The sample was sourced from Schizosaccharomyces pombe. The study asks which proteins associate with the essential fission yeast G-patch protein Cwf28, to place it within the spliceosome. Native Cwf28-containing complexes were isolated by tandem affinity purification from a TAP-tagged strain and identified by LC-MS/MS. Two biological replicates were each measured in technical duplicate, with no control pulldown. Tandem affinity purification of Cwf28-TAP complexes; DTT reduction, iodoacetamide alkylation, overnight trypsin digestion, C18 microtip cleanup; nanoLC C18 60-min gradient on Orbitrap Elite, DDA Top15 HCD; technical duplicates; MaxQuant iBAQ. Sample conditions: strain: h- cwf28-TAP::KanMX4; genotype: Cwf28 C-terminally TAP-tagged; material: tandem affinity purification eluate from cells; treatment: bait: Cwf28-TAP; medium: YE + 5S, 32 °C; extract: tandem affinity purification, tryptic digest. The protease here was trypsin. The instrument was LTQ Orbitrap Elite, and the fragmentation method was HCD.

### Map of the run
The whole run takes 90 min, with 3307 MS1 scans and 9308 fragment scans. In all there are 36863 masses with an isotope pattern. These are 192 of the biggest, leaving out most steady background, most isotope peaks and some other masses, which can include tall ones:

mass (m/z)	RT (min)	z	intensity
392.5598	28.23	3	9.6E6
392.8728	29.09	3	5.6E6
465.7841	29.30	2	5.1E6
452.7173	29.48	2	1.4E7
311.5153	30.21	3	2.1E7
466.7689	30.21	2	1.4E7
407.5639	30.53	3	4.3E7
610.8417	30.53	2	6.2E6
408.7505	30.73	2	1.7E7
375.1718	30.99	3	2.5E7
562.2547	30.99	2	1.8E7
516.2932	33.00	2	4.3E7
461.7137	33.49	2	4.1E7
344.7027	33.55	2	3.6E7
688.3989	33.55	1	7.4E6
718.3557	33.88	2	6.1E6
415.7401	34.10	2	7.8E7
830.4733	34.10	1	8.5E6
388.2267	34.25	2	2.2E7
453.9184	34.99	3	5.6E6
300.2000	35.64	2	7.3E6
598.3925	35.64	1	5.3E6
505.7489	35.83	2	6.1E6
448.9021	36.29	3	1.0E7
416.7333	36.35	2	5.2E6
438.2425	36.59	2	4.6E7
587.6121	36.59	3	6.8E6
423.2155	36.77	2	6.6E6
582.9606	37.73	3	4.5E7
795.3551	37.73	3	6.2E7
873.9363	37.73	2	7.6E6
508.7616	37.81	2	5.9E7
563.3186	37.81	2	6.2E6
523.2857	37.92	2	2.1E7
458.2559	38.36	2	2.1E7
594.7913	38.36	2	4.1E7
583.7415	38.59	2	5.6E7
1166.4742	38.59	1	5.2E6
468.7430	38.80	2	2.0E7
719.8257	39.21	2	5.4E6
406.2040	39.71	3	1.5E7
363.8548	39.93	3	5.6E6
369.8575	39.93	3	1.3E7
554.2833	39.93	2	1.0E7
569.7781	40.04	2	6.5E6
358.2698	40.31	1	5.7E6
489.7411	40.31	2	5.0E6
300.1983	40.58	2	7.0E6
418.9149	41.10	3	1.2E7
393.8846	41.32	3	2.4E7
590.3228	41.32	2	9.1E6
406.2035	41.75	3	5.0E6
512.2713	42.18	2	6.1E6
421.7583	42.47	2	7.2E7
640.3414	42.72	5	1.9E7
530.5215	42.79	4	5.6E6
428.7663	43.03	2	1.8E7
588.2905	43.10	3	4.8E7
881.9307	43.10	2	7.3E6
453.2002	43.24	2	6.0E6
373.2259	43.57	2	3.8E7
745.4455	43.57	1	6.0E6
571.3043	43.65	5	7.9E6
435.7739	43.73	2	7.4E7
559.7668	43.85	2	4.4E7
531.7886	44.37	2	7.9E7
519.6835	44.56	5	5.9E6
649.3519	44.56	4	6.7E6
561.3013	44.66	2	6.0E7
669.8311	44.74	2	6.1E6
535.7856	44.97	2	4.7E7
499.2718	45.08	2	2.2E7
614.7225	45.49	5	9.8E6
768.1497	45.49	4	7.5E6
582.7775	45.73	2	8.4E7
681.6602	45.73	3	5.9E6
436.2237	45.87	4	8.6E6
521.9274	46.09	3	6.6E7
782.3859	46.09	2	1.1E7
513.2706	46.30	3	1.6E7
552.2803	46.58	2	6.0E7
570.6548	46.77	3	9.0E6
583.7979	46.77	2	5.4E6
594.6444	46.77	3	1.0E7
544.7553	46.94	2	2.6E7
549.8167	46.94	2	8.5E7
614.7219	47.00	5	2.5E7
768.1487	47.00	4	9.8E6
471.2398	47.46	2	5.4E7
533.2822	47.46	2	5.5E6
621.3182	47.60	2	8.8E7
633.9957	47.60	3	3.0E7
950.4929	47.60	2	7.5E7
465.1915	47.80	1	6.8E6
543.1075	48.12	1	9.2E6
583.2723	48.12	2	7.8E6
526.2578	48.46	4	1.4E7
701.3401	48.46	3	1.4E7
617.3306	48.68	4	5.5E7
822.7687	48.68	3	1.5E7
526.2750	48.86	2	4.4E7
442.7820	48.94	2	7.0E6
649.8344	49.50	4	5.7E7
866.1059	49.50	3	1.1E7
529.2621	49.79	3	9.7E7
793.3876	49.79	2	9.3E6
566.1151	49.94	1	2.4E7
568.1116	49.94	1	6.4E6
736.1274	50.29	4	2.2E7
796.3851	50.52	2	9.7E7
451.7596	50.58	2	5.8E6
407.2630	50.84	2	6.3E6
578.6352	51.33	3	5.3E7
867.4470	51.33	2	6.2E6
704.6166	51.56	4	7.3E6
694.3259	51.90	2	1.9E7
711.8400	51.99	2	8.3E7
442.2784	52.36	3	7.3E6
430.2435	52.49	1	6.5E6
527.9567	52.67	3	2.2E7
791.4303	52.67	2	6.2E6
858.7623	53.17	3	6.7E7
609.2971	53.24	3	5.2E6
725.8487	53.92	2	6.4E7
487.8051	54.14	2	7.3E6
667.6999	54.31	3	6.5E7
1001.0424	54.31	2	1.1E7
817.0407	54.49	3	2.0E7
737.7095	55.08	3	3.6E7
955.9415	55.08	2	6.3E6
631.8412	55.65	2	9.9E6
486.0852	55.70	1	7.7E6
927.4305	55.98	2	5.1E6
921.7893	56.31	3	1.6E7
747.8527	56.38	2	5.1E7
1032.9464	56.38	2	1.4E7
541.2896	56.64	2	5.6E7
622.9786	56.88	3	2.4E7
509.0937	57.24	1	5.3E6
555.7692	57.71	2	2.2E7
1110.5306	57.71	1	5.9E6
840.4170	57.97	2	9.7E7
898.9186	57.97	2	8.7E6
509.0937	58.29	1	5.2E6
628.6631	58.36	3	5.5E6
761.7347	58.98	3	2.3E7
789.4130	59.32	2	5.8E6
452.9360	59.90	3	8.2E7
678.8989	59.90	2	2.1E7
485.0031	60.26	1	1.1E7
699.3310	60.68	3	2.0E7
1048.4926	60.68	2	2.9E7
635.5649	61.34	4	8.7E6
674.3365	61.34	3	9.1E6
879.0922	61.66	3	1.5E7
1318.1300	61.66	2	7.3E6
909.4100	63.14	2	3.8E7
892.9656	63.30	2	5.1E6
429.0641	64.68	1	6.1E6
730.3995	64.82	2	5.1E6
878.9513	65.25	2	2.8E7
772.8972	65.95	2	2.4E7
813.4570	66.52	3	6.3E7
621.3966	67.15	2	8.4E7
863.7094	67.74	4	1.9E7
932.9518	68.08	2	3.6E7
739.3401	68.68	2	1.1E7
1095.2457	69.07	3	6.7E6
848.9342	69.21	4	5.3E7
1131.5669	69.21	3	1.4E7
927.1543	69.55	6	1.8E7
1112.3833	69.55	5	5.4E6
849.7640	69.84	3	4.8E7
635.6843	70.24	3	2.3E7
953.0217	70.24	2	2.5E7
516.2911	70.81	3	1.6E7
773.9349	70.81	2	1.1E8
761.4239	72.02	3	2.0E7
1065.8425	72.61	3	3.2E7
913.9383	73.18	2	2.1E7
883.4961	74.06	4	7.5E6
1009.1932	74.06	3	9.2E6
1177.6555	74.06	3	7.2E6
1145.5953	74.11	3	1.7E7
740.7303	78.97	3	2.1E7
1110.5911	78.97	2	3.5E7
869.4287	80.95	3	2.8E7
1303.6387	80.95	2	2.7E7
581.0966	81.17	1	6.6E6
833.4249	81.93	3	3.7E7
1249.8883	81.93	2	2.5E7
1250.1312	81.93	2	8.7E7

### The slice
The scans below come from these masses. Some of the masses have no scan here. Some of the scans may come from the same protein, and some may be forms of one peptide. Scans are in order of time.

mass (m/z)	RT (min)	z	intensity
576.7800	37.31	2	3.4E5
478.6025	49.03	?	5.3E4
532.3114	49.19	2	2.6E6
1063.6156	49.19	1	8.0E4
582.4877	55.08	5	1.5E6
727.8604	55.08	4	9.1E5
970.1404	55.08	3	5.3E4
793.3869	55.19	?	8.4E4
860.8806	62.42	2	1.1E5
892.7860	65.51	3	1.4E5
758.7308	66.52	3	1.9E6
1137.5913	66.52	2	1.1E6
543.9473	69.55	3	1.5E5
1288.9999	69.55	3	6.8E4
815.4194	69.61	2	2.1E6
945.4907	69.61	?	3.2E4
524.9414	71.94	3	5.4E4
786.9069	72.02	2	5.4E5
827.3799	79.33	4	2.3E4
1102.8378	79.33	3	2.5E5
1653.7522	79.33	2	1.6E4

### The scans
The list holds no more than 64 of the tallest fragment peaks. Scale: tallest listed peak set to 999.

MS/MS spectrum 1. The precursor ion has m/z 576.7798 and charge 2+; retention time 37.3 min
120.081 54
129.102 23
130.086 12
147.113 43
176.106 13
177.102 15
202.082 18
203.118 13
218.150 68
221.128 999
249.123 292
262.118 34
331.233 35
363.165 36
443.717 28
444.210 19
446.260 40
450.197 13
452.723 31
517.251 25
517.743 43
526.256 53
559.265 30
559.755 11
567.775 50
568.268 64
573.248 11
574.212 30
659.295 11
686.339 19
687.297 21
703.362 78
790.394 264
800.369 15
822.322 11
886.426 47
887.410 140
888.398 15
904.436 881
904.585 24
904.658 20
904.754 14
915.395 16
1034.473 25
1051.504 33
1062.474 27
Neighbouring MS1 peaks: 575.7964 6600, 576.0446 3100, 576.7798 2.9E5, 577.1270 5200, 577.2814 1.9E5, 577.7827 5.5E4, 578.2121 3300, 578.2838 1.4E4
ID: TFNSQEDIAK, probability 99%
From: Elongator complex protein 1 (elp1, O59704)
Interpreted peaks: 147.113 = y1, 218.150 = y2, 331.233 = y3, 446.260 = y4, 703.362 = y6, 790.394 = y7, 904.436 = y8, 452.723 = y8 2+, 1051.504 = y9, 526.256 = y9 2+, 249.123 = b2, 363.165 = b3, 450.197 = b4, 822.322 = b7, 129.102 = y1-H2O, 130.086 = y1-NH3, 686.339 = y6-NH3, 886.426 = y8-H2O, 887.410 = y8-NH3, 443.717 = y8-H2O 2+, 444.210 = y8-NH3 2+, 1034.473 = y9-NH3, 517.251 = y9-H2O 2+, 517.743 = y9-NH3 2+, 221.128 = a2, 567.775 = prec-H2O 2+, 568.268 = prec-NH3 2+, 202.082 = NS internal, 262.118 = FN internal, 120.081 = imm F

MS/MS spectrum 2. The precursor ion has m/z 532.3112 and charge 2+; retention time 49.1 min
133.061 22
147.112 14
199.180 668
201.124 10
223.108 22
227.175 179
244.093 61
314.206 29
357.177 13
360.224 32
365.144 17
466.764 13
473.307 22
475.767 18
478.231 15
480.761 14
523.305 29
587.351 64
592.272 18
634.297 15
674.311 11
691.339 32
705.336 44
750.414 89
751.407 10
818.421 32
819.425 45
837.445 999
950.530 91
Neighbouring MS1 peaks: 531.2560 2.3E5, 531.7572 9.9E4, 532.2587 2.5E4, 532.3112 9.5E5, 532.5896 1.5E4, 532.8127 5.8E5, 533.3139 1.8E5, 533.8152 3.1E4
ID: LISYNLNVK, probability 99%
From: Elongator complex protein 1 (elp1, O59704)
Interpreted peaks: 147.112 = y1, 360.224 = y3, 473.307 = y4, 587.351 = y5, 750.414 = y6, 837.445 = y7, 950.530 = y8, 475.767 = y8 2+, 227.175 = b2, 314.206 = b3, 466.764 = y8-H2O 2+, 199.180 = a2, 523.305 = prec-H2O 2+, 201.124 = IS internal, 365.144 = SYN internal, 478.231 = ISYN internal

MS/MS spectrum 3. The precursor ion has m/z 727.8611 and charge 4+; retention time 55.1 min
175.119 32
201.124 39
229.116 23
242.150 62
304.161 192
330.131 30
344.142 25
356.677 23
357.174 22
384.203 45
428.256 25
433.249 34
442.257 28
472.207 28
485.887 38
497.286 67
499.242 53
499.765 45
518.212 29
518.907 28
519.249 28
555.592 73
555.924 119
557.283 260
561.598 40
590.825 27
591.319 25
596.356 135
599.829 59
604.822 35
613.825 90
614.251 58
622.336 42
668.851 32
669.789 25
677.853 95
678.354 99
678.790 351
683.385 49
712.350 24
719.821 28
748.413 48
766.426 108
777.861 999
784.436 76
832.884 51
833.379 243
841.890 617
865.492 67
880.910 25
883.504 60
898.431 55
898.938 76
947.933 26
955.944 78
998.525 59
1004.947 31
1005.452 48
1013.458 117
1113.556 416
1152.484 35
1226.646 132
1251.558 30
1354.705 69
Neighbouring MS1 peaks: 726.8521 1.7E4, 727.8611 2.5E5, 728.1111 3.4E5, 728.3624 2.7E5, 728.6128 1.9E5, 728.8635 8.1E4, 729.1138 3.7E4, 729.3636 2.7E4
ID: FVHLVSTVDDLQVVEDDAVDRHDER, probability 90%
From: Elongator complex protein 1 (elp1, O59704)
Interpreted peaks: 175.119 = y1, 304.161 = y2, 712.350 = y5, 356.677 = y5 2+, 499.242 = y8 2+, 678.790 = y11 2+, 485.887 = y12 3+, 777.861 = y13 2+, 518.907 = y13 3+, 841.890 = y14 2+, 561.598 = y14 3+, 898.431 = y15 2+, 955.944 = y16 2+, 1013.458 = y17 2+, 384.203 = b3, 497.286 = b4, 596.356 = b5, 683.385 = b6, 784.436 = b7, 883.504 = b8, 442.257 = b8 2+, 998.525 = b9, 499.765 = b9 2+, 1113.556 = b10, 557.283 = b10 2+, 1226.646 = b11, 613.825 = b11 2+, 1354.705 = b12, 677.853 = b12 2+, 669.789 = y11-H2O 2+, 719.821 = y12-NH3 2+, 832.884 = y14-H2O 2+, 833.379 = y14-NH3 2+, 1004.947 = y17-NH3 2+, 766.426 = b7-H2O, 865.492 = b8-H2O, 433.249 = b8-H2O 2+, 604.822 = b11-H2O 2+, 668.851 = b12-H2O 2+, 201.124 = TV internal, 229.116 = DL internal, 242.150 = LQ internal, 330.131 = VDD internal, 344.142 = DDL internal, 357.174 = DLQ internal, 472.207 = DDLQ internal, 678.354 = b12 2+ isotope, 898.938 = y15 2+ isotope, 1005.452 = y17-NH3 2+ isotope

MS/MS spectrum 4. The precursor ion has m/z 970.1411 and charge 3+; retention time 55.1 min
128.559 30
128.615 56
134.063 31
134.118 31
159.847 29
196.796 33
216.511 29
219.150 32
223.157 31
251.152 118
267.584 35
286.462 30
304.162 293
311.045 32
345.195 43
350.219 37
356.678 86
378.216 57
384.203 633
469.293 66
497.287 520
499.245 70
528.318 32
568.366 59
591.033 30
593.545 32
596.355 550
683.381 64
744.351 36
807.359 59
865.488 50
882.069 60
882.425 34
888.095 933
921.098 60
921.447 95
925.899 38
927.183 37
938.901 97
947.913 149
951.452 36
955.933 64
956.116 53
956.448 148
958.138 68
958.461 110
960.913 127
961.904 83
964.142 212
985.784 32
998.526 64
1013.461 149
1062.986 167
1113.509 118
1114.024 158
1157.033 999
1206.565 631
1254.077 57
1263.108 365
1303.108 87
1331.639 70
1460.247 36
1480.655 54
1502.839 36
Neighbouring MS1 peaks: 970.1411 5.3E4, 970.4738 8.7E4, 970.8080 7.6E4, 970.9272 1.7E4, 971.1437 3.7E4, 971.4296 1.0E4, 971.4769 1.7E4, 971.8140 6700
The same neutral mass as scan 3, at another charge and at about the same time. The peaks in common include scan 3's b5, b6, b9, y2, y5 2+, y8 2+, y16 2+ and y17 2+.
ID: FVHLVSTVDDLQVVEDDAVDRHDER, probability 90%
From: Elongator complex protein 1 (elp1, O59704)
Interpreted peaks: 304.162 = y2, 356.678 = y5 2+, 499.245 = y8 2+, 955.933 = y16 2+, 1013.461 = y17 2+, 1062.986 = y18 2+, 1113.509 = y19 2+, 1157.033 = y20 2+, 1206.565 = y21 2+, 1263.108 = y22 2+, 1331.639 = y23 2+, 888.095 = y23 3+, 384.203 = b3, 497.287 = b4, 596.355 = b5, 683.381 = b6, 998.526 = b9, 1303.108 = b23 2+, 865.488 = b8-H2O, 219.150 = a2, 469.293 = a4, 964.142 = prec-H2O 3+, 223.157 = HL-CO internal, 251.152 = HL internal, 350.219 = VHL internal

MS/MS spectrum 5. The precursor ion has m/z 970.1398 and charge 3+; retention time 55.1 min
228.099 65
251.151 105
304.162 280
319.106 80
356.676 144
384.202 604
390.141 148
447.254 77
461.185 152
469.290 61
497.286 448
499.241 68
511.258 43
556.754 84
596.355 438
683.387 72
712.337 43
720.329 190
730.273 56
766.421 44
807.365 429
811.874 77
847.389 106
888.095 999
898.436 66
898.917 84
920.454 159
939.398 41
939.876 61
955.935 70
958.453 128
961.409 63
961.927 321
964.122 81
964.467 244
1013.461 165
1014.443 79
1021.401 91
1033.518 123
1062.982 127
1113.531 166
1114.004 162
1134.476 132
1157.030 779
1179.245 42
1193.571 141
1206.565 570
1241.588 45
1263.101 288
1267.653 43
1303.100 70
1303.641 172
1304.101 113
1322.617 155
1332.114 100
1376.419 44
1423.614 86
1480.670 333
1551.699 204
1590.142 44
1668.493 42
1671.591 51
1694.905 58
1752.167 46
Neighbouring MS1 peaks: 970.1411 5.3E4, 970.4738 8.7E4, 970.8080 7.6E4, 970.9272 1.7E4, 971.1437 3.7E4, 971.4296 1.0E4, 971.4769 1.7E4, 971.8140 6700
Same precursor as scan 4 and at about the same time. The peaks in common include scan 4's y16 2+, y17 2+, y18 2+, y19 2+, y20 2+, y21 2+, y22 2+ and y23 3+.
ID: FVHLVSTVDDLQVVEDDAVDRHDER, probability 99%
From: Elongator complex protein 1 (elp1, O59704)
Interpreted peaks: 304.162 = y2, 712.337 = y5, 356.676 = y5 2+, 499.241 = y8 2+, 556.754 = y9 2+, 898.436 = y15 2+, 955.935 = y16 2+, 1013.461 = y17 2+, 1062.982 = y18 2+, 1113.531 = y19 2+, 1157.030 = y20 2+, 1206.565 = y21 2+, 1263.101 = y22 2+, 888.095 = y23 3+, 384.202 = b3, 497.286 = b4, 596.355 = b5, 683.387 = b6, 1322.617 = y23-H2O 2+, 766.421 = b7-H2O, 469.290 = a4, 964.122 = prec-H2O 3+, 964.467 = prec-NH3 3+, 251.151 = HL internal

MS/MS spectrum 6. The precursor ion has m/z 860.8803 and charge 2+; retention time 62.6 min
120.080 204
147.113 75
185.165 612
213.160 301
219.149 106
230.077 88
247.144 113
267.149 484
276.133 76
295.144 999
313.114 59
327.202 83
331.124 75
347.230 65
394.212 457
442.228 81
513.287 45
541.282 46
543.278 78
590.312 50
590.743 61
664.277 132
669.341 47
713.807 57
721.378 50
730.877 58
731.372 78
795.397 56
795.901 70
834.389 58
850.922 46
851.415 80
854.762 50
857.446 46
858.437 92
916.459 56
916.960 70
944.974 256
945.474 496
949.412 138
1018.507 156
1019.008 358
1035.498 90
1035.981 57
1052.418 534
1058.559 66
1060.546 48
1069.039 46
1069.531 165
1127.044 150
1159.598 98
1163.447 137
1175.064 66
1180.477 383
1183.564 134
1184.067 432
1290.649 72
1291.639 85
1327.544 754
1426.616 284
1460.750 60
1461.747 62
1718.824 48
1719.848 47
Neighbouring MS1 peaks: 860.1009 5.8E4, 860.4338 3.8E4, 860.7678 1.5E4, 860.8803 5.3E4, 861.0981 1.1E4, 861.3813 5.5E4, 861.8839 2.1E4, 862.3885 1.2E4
ID: FFVFQCDEDNESLK, probability 99%
From: Elongator complex protein 1 (elp1, O59704)
Interpreted peaks: 147.113 = y1, 347.230 = y3, 590.312 = y5, 834.389 = y7, 949.412 = y8, 1052.418 = y9, 1180.477 = y10, 590.743 = y10 2+, 1327.544 = y11, 664.277 = y11 2+, 1426.616 = y12, 713.807 = y12 2+, 295.144 = b2, 394.212 = b3, 541.282 = b4, 669.341 = b5, 1163.447 = y10-NH3, 267.149 = a2, 513.287 = a4, 219.149 = FV-CO internal, 230.077 = DN internal, 247.144 = FV internal, 276.133 = FQ internal, 313.114 = NES-H2O internal, 331.124 = NES internal, 120.080 = imm F

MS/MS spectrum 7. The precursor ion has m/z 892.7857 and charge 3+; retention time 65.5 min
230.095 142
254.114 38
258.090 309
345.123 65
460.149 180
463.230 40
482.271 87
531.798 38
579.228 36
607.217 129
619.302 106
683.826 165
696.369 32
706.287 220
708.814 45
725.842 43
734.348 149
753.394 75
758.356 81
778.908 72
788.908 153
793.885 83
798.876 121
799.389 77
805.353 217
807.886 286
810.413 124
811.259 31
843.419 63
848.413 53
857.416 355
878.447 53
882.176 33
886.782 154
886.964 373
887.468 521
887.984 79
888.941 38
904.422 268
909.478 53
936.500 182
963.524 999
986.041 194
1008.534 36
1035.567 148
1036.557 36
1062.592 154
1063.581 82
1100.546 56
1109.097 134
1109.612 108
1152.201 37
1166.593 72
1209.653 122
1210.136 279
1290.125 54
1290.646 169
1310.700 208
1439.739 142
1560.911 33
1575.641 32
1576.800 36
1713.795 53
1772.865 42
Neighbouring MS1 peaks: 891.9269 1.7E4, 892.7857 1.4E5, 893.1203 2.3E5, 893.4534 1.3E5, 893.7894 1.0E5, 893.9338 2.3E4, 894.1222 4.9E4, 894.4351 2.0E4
ID: PC(cam)SDFVVVPVHETFVPIGLTSYGR, probability 99%
From: Elongator complex protein 1 (elp1, O59704)
Interpreted peaks: 696.369 = y6, 753.394 = y7, 963.524 = y9, 482.271 = y9 2+, 1062.592 = y10, 531.798 = y10 2+, 1209.653 = y11, 1310.700 = y12, 1439.739 = y13, 1576.800 = y14, 788.908 = y14 2+, 886.964 = y16 2+, 936.500 = y17 2+, 986.041 = y18 2+, 1035.567 = y19 2+, 1109.097 = y20 2+, 1210.136 = y22 2+, 258.090 = b2, 345.123 = b3, 460.149 = b4, 607.217 = b5, 706.287 = b6, 805.353 = b7, 904.422 = b8, 1100.546 = b10, 619.302 = b11 2+, 683.826 = b12 2+, 734.348 = b13 2+, 807.886 = b14 2+, 857.416 = b15 2+, 878.447 = y16-NH3 2+, 798.876 = b14-H2O 2+, 848.413 = b15-H2O 2+, 230.095 = a2, 886.782 = prec-H2O 3+, 463.230 = PVHE internal, 887.468 = y16 2+ isotope

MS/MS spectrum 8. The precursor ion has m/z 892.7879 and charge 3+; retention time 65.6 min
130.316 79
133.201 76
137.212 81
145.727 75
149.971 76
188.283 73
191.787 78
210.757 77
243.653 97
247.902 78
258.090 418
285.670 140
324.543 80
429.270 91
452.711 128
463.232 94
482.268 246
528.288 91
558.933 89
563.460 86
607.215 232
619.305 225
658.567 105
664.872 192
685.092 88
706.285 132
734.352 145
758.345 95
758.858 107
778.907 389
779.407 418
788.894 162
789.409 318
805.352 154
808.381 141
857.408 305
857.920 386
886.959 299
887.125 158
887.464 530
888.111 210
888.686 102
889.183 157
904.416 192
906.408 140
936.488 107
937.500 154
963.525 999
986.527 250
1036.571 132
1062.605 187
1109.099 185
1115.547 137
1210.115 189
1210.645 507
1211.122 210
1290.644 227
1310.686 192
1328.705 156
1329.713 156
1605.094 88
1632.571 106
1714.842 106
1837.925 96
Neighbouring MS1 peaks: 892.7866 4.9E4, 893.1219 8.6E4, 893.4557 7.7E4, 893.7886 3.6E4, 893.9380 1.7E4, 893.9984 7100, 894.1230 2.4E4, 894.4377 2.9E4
The same precursor as scan 7 and at about the same time. Shared peaks include that scan's y9, y9 2+, y10, y12, y16 2+, y17 2+, y20 2+ and y22 2+.
ID: PC(cam)SDFVVVPVHETFVPIGLTSYGR, probability 90%
From: Elongator complex protein 1 (elp1, O59704)
Interpreted peaks: 963.525 = y9, 482.268 = y9 2+, 1062.605 = y10, 1310.686 = y12, 886.959 = y16 2+, 936.488 = y17 2+, 1109.099 = y20 2+, 1210.115 = y22 2+, 258.090 = b2, 607.215 = b5, 706.285 = b6, 805.352 = b7, 904.416 = b8, 619.305 = b11 2+, 734.352 = b13 2+, 857.408 = b15 2+, 887.125 = prec-NH3 3+, 887.464 = y16 2+ isotope

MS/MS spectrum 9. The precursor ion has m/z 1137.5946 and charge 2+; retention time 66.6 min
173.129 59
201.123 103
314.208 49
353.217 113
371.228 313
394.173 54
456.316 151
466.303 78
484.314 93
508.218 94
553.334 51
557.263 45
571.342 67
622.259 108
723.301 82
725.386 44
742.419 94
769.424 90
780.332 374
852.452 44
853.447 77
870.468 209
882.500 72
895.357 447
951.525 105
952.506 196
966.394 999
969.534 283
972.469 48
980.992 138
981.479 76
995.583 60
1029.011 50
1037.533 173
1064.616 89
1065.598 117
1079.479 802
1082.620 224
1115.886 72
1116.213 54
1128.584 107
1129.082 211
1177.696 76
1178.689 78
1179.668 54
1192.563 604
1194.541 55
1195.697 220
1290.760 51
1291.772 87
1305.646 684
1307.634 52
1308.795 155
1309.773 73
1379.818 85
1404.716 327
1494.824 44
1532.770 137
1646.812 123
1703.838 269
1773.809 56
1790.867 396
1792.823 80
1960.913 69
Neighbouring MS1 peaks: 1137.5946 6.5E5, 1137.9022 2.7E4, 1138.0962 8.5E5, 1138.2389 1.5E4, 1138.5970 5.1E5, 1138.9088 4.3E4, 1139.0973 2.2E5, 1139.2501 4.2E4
ID: SLLGLSGNQVLLLADGTNNC(cam)SK, probability 99%
From: Elongator complex protein 1 (elp1, O59704)
Interpreted peaks: 394.173 = y3, 508.218 = y4, 622.259 = y5, 723.301 = y6, 780.332 = y7, 895.357 = y8, 966.394 = y9, 1079.479 = y10, 1192.563 = y11, 1305.646 = y12, 1404.716 = y13, 1532.770 = y14, 1646.812 = y15, 1703.838 = y16, 1790.867 = y17, 980.992 = y19 2+, 1037.533 = y20 2+, 201.123 = b2, 314.208 = b3, 371.228 = b4, 484.314 = b5, 571.342 = b6, 870.468 = b9, 969.534 = b10, 1082.620 = b11, 1195.697 = b12, 1308.795 = b13, 1379.818 = b14, 972.469 = y19-NH3 2+, 1029.011 = y20-NH3 2+, 353.217 = b4-H2O, 466.303 = b5-H2O, 553.334 = b6-H2O, 725.386 = b8-NH3, 852.452 = b9-H2O, 853.447 = b9-NH3, 951.525 = b10-H2O, 952.506 = b10-NH3, 1064.616 = b11-H2O, 1065.598 = b11-NH3, 1177.696 = b12-H2O, 1178.689 = b12-NH3, 1291.772 = b13-NH3, 173.129 = a2, 456.316 = a5, 1128.584 = prec-H2O 2+, 1129.082 = prec-NH3 2+

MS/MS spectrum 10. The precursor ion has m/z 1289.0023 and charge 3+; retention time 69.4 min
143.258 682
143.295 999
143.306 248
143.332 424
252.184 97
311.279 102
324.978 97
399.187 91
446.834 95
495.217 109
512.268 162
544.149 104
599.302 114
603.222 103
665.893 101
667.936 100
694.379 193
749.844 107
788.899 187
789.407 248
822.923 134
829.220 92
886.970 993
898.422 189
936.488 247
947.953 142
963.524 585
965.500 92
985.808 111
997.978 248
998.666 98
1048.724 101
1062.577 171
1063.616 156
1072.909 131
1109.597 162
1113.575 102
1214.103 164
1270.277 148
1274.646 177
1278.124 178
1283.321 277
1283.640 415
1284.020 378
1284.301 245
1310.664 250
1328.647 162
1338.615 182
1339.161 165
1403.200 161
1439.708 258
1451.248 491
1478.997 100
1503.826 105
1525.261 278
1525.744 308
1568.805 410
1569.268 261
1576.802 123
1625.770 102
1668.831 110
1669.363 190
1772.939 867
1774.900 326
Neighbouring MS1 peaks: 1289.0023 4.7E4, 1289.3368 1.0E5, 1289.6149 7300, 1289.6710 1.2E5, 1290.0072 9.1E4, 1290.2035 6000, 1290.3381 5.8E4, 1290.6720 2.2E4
Against scan 8, this peptide measures about 1188.64 Da heavier. Shared peaks include that scan's y9, y16 2+ and y17 2+. Moved by the same mass, divided by the ion's charge: scan 8's b13 2+ to 1328.647 (b24 2+ here).
ID: SIESISLSFPKPC(cam)SDFVVVPVHETFVPIGLTSYGR, probability 90%
From: Elongator complex protein 1 (elp1, O59704)
Interpreted peaks: 963.524 = y9, 1062.577 = y10, 1439.708 = y13, 1576.802 = y14, 788.899 = y14 2+, 1772.939 = y16, 886.970 = y16 2+, 936.488 = y17 2+, 1451.248 = y26 2+, 898.422 = b16 2+, 947.953 = b17 2+, 1278.124 = b23 2+, 1328.647 = b24 2+, 399.187 = b4-H2O, 512.268 = b5-H2O, 599.302 = b6-H2O, 1283.321 = prec-NH3 3+, 789.407 = y14 2+ isotope

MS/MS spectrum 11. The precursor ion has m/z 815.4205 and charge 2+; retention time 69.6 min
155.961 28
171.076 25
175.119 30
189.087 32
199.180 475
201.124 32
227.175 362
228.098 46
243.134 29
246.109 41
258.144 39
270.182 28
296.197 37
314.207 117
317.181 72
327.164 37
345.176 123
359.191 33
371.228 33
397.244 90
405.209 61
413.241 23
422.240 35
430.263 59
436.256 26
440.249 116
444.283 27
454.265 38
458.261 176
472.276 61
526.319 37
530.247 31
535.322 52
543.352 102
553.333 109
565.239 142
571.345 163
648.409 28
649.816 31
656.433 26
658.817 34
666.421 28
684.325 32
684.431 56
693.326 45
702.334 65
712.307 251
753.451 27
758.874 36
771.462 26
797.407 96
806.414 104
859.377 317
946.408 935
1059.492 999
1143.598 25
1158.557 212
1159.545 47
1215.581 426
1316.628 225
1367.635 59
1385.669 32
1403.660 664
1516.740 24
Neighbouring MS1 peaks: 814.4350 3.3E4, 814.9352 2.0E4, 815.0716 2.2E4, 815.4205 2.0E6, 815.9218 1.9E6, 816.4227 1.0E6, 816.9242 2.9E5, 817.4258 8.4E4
ID: LLSTGVLSFFC(cam)TER, probability 99%
From: Elongator complex protein 1 (elp1, O59704)
Interpreted peaks: 175.119 = y1, 405.209 = y3, 565.239 = y4, 712.307 = y5, 859.377 = y6, 946.408 = y7, 1059.492 = y8, 530.247 = y8 2+, 1158.557 = y9, 1215.581 = y10, 1316.628 = y11, 658.817 = y11 2+, 1403.660 = y12, 702.334 = y12 2+, 1516.740 = y13, 758.874 = y13 2+, 227.175 = b2, 314.207 = b3, 472.276 = b5, 571.345 = b6, 684.431 = b7, 771.462 = b8, 649.816 = y11-H2O 2+, 693.326 = y12-H2O 2+, 296.197 = b3-H2O, 397.244 = b4-H2O, 454.265 = b5-H2O, 553.333 = b6-H2O, 666.421 = b7-H2O, 753.451 = b8-H2O, 199.180 = a2, 444.283 = a5, 543.352 = a6, 656.433 = a7, 806.414 = prec-H2O 2+, 171.076 = ST-H2O internal, 189.087 = ST internal, 201.124 = LS internal, 228.098 = STG-H2O internal, 246.109 = STG internal, 258.144 = TGV internal, 270.182 = GVL internal, 345.176 = STGV internal, 359.191 = LSTG internal, 371.228 = TGVL internal

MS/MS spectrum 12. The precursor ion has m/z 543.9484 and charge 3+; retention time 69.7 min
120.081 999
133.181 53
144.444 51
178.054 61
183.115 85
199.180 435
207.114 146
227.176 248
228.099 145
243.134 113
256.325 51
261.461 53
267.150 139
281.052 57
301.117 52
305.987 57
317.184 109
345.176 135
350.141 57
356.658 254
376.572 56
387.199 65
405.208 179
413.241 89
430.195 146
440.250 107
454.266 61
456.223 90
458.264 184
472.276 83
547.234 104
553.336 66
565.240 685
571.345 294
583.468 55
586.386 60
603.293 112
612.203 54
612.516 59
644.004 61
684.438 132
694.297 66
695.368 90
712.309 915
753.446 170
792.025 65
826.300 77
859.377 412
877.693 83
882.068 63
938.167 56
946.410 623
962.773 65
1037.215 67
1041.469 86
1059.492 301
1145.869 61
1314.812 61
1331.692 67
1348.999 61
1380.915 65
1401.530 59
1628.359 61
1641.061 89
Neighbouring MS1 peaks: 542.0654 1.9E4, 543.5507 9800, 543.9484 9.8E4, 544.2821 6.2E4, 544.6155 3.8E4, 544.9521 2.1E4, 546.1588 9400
Same neutral mass as scan 11, in a different charge state and at about the same time. The peaks in common include scan 11's b5, b6, y3, y4, y5, y6, y7 and y8.
ID: LLSTGVLSFFC(cam)TER, probability 99%
From: Elongator complex protein 1 (elp1, O59704)
Interpreted peaks: 405.208 = y3, 565.240 = y4, 712.309 = y5, 356.658 = y5 2+, 859.377 = y6, 430.195 = y6 2+, 946.410 = y7, 1059.492 = y8, 227.176 = b2, 472.276 = b5, 571.345 = b6, 387.199 = y3-H2O, 547.234 = y4-H2O, 694.297 = y5-H2O, 454.266 = b5-H2O, 553.336 = b6-H2O, 753.446 = b8-H2O, 199.180 = a2, 345.176 = STGV internal, 120.081 = imm F

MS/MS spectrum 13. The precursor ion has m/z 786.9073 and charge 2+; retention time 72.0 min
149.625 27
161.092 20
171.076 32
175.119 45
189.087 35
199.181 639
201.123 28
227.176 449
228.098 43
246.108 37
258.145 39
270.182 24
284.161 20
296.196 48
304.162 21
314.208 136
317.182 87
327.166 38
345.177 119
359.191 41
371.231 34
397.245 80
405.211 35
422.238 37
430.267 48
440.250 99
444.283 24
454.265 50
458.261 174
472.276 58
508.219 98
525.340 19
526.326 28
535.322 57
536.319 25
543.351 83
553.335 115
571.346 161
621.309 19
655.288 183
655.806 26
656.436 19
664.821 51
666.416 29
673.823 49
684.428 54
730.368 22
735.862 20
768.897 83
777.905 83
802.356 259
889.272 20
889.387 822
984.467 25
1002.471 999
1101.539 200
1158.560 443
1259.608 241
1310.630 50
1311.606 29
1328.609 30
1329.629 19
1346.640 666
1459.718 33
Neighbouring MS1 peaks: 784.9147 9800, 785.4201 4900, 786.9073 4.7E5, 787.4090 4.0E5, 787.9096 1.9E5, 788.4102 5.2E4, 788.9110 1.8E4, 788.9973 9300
Against scan 12, this peptide measures about 57.02 Da lighter. Recurring here: that scan's b2, b5, b6 and y3. Shifted by that mass: scan 12's y4 to 508.219, y5 to 655.288, y6 to 802.356, y7 to 889.387, y8 to 1002.471.
ID: LLSTGVLSFFCTER, probability 99%
From: Elongator complex protein 1 (elp1, O59704)
Interpreted peaks: 175.119 = y1, 304.162 = y2, 405.211 = y3, 508.219 = y4, 655.288 = y5, 802.356 = y6, 889.387 = y7, 1002.471 = y8, 1101.539 = y9, 1158.560 = y10, 1259.608 = y11, 1346.640 = y12, 673.823 = y12 2+, 1459.718 = y13, 730.368 = y13 2+, 227.176 = b2, 314.208 = b3, 472.276 = b5, 571.346 = b6, 684.428 = b7, 984.467 = y8-H2O, 621.309 = y11-H2O 2+, 664.821 = y12-H2O 2+, 296.196 = b3-H2O, 397.245 = b4-H2O, 454.265 = b5-H2O, 553.335 = b6-H2O, 666.416 = b7-H2O, 199.181 = a2, 444.283 = a5, 543.351 = a6, 656.436 = a7, 777.905 = prec-H2O 2+, 161.092 = ST-CO internal, 171.076 = ST-H2O internal, 189.087 = ST internal, 201.123 = LS internal, 228.098 = STG-H2O internal, 246.108 = STG internal, 258.145 = TGV internal, 270.182 = GVL internal, 345.177 = STGV internal, 359.191 = LSTG internal, 371.231 = TGVL internal

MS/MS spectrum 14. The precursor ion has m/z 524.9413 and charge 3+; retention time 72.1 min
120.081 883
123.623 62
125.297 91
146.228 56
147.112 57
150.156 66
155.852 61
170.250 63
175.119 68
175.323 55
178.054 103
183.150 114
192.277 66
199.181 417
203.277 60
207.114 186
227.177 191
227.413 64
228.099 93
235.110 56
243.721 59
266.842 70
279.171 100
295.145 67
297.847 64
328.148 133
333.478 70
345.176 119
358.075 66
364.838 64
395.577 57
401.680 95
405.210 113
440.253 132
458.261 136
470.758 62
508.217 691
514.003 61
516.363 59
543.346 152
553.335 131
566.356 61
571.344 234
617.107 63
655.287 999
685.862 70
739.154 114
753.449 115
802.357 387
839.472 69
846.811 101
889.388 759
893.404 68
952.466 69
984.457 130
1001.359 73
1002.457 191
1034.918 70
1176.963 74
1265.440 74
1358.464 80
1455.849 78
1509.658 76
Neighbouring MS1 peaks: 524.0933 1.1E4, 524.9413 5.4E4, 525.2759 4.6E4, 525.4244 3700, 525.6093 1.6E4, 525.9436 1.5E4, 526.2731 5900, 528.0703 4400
The same neutral mass as scan 13, at another charge and at about the same time. Recurring here: that scan's b2, b6, y1, y3, y4, y5, y6 and y7.
ID: LLSTGVLSFFCTER, probability 99%
From: Elongator complex protein 1 (elp1, O59704)
Interpreted peaks: 175.119 = y1, 405.210 = y3, 508.217 = y4, 655.287 = y5, 328.148 = y5 2+, 802.357 = y6, 401.680 = y6 2+, 889.388 = y7, 227.177 = b2, 571.344 = b6, 984.457 = y8-H2O, 553.335 = b6-H2O, 753.449 = b8-H2O, 199.181 = a2, 207.114 = SF-CO internal, 235.110 = SF internal, 295.145 = FF internal, 345.176 = STGV internal, 120.081 = imm F

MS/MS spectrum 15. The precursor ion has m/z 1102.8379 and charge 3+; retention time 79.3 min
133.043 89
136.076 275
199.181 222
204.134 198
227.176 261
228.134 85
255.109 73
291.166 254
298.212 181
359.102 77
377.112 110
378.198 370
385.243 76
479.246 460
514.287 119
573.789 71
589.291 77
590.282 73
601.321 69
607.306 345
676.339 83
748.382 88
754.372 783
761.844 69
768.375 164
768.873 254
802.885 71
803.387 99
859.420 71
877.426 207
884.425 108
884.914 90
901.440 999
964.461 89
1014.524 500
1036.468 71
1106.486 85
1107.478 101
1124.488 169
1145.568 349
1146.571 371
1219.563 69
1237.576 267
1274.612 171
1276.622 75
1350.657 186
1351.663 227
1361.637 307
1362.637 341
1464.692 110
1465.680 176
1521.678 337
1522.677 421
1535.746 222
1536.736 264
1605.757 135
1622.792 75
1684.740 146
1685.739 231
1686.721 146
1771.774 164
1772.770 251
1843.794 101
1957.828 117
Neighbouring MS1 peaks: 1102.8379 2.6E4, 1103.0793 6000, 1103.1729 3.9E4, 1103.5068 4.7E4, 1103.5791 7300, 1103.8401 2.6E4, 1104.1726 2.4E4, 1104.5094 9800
ID: LLASESFESC(cam)ILNASYC(cam)SEMLFFQTSSGK, probability 99%
From: Elongator complex protein 1 (elp1, O59704)
Interpreted peaks: 204.134 = y2, 291.166 = y3, 378.198 = y4, 479.246 = y5, 607.306 = y6, 754.372 = y7, 901.440 = y8, 1014.524 = y9, 1145.568 = y10, 1274.612 = y11, 1361.637 = y12, 1521.678 = y13, 1684.740 = y14, 1771.774 = y15, 227.176 = b2, 298.212 = b3, 385.243 = b4, 514.287 = b5, 601.321 = b6, 748.382 = b7, 877.426 = b8, 964.461 = b9, 1124.488 = b10, 1237.576 = b11, 1350.657 = b12, 1464.692 = b13, 1535.746 = b14, 1622.792 = b15, 589.291 = y6-H2O, 590.282 = y6-NH3, 884.425 = y8-NH3, 859.420 = b8-H2O, 1106.486 = b10-H2O, 1219.563 = b11-H2O, 1605.757 = b15-NH3, 199.181 = a2, 228.134 = LN internal, 359.102 = ESC(cam)-H2O internal, 377.112 = ESC(cam) internal, 133.043 = imm C(cam), 136.076 = imm Y, 1146.571 = y10 isotope, 1351.663 = b12 isotope, 1362.637 = y12 isotope, 1522.677 = y13 isotope, 1536.736 = b14 isotope, 1685.739 = y14 isotope, 1772.770 = y15 isotope

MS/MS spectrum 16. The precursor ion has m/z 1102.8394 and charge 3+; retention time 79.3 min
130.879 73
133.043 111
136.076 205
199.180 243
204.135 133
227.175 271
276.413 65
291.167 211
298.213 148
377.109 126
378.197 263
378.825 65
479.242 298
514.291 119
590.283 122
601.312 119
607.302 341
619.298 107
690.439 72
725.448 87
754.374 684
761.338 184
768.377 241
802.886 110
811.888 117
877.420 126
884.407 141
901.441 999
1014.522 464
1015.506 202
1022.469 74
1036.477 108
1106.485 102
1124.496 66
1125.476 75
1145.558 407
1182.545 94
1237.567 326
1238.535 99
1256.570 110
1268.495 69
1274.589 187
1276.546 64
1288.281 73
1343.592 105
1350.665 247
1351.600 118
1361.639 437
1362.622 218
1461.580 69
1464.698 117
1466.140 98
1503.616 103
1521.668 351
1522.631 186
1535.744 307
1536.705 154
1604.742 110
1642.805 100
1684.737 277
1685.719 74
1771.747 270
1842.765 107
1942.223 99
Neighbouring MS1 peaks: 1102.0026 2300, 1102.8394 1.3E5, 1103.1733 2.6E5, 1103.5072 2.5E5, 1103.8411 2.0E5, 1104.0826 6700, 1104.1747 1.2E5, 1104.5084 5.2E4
Same precursor as scan 15 and at about the same time. The peaks in common include scan 15's y8, y9, y10, y11, y12, y13, y14 and y15.
ID: LLASESFESC(cam)ILNASYC(cam)SEMLFFQTSSGK, probability 99%
From: Elongator complex protein 1 (elp1, O59704)
Interpreted peaks: 204.135 = y2, 291.167 = y3, 378.197 = y4, 479.242 = y5, 607.302 = y6, 754.374 = y7, 901.441 = y8, 1014.522 = y9, 1145.558 = y10, 1274.589 = y11, 1361.639 = y12, 1521.668 = y13, 761.338 = y13 2+, 1684.737 = y14, 1771.747 = y15, 227.175 = b2, 298.213 = b3, 514.291 = b5, 601.312 = b6, 877.420 = b8, 1124.496 = b10, 1237.567 = b11, 1350.665 = b12, 1464.698 = b13, 1535.744 = b14, 590.283 = y6-NH3, 884.407 = y8-NH3, 1106.485 = b10-H2O, 1604.742 = b15-H2O, 199.180 = a2, 377.109 = ESC(cam) internal, 133.043 = imm C(cam), 136.076 = imm Y

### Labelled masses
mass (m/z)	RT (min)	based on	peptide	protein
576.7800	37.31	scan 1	TFNSQEDIAK	elp1
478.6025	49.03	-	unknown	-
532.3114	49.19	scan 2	LISYNLNVK	elp1
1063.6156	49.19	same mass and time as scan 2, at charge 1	LISYNLNVK	elp1
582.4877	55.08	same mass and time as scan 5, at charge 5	FVHLVSTVDDLQVVEDDAVDRHDER	elp1
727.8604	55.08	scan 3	FVHLVSTVDDLQVVEDDAVDRHDER	elp1
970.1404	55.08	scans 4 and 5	FVHLVSTVDDLQVVEDDAVDRHDER	elp1
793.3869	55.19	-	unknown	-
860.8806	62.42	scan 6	FFVFQCDEDNESLK	elp1
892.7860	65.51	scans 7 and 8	PC(cam)SDFVVVPVHETFVPIGLTSYGR	elp1
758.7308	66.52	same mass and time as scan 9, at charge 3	SLLGLSGNQVLLLADGTNNC(cam)SK	elp1
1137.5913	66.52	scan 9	SLLGLSGNQVLLLADGTNNC(cam)SK	elp1
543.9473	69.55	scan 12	LLSTGVLSFFC(cam)TER	elp1
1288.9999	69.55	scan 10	SIESISLSFPKPC(cam)SDFVVVPVHETFVPIGLTSYGR	elp1
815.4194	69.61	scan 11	LLSTGVLSFFC(cam)TER	elp1
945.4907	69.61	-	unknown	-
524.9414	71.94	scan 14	LLSTGVLSFFCTER	elp1
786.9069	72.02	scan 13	LLSTGVLSFFCTER	elp1
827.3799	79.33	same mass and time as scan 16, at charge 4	LLASESFESC(cam)ILNASYC(cam)SEMLFFQTSSGK	elp1
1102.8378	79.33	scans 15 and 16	LLASESFESC(cam)ILNASYC(cam)SEMLFFQTSSGK	elp1
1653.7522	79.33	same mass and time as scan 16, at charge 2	LLASESFESC(cam)ILNASYC(cam)SEMLFFQTSSGK	elp1

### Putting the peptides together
- Scans 1, 2, 3, 4, 5, 6, 7, 8, 9, 10, 11, 12, 13, 14, 15 and 16: 9 peptides of Elongator complex protein 1 (elp1, O59704). These scans cover residues 446-455, 472-580, 587-600 and 613-637 of its 1253 residues.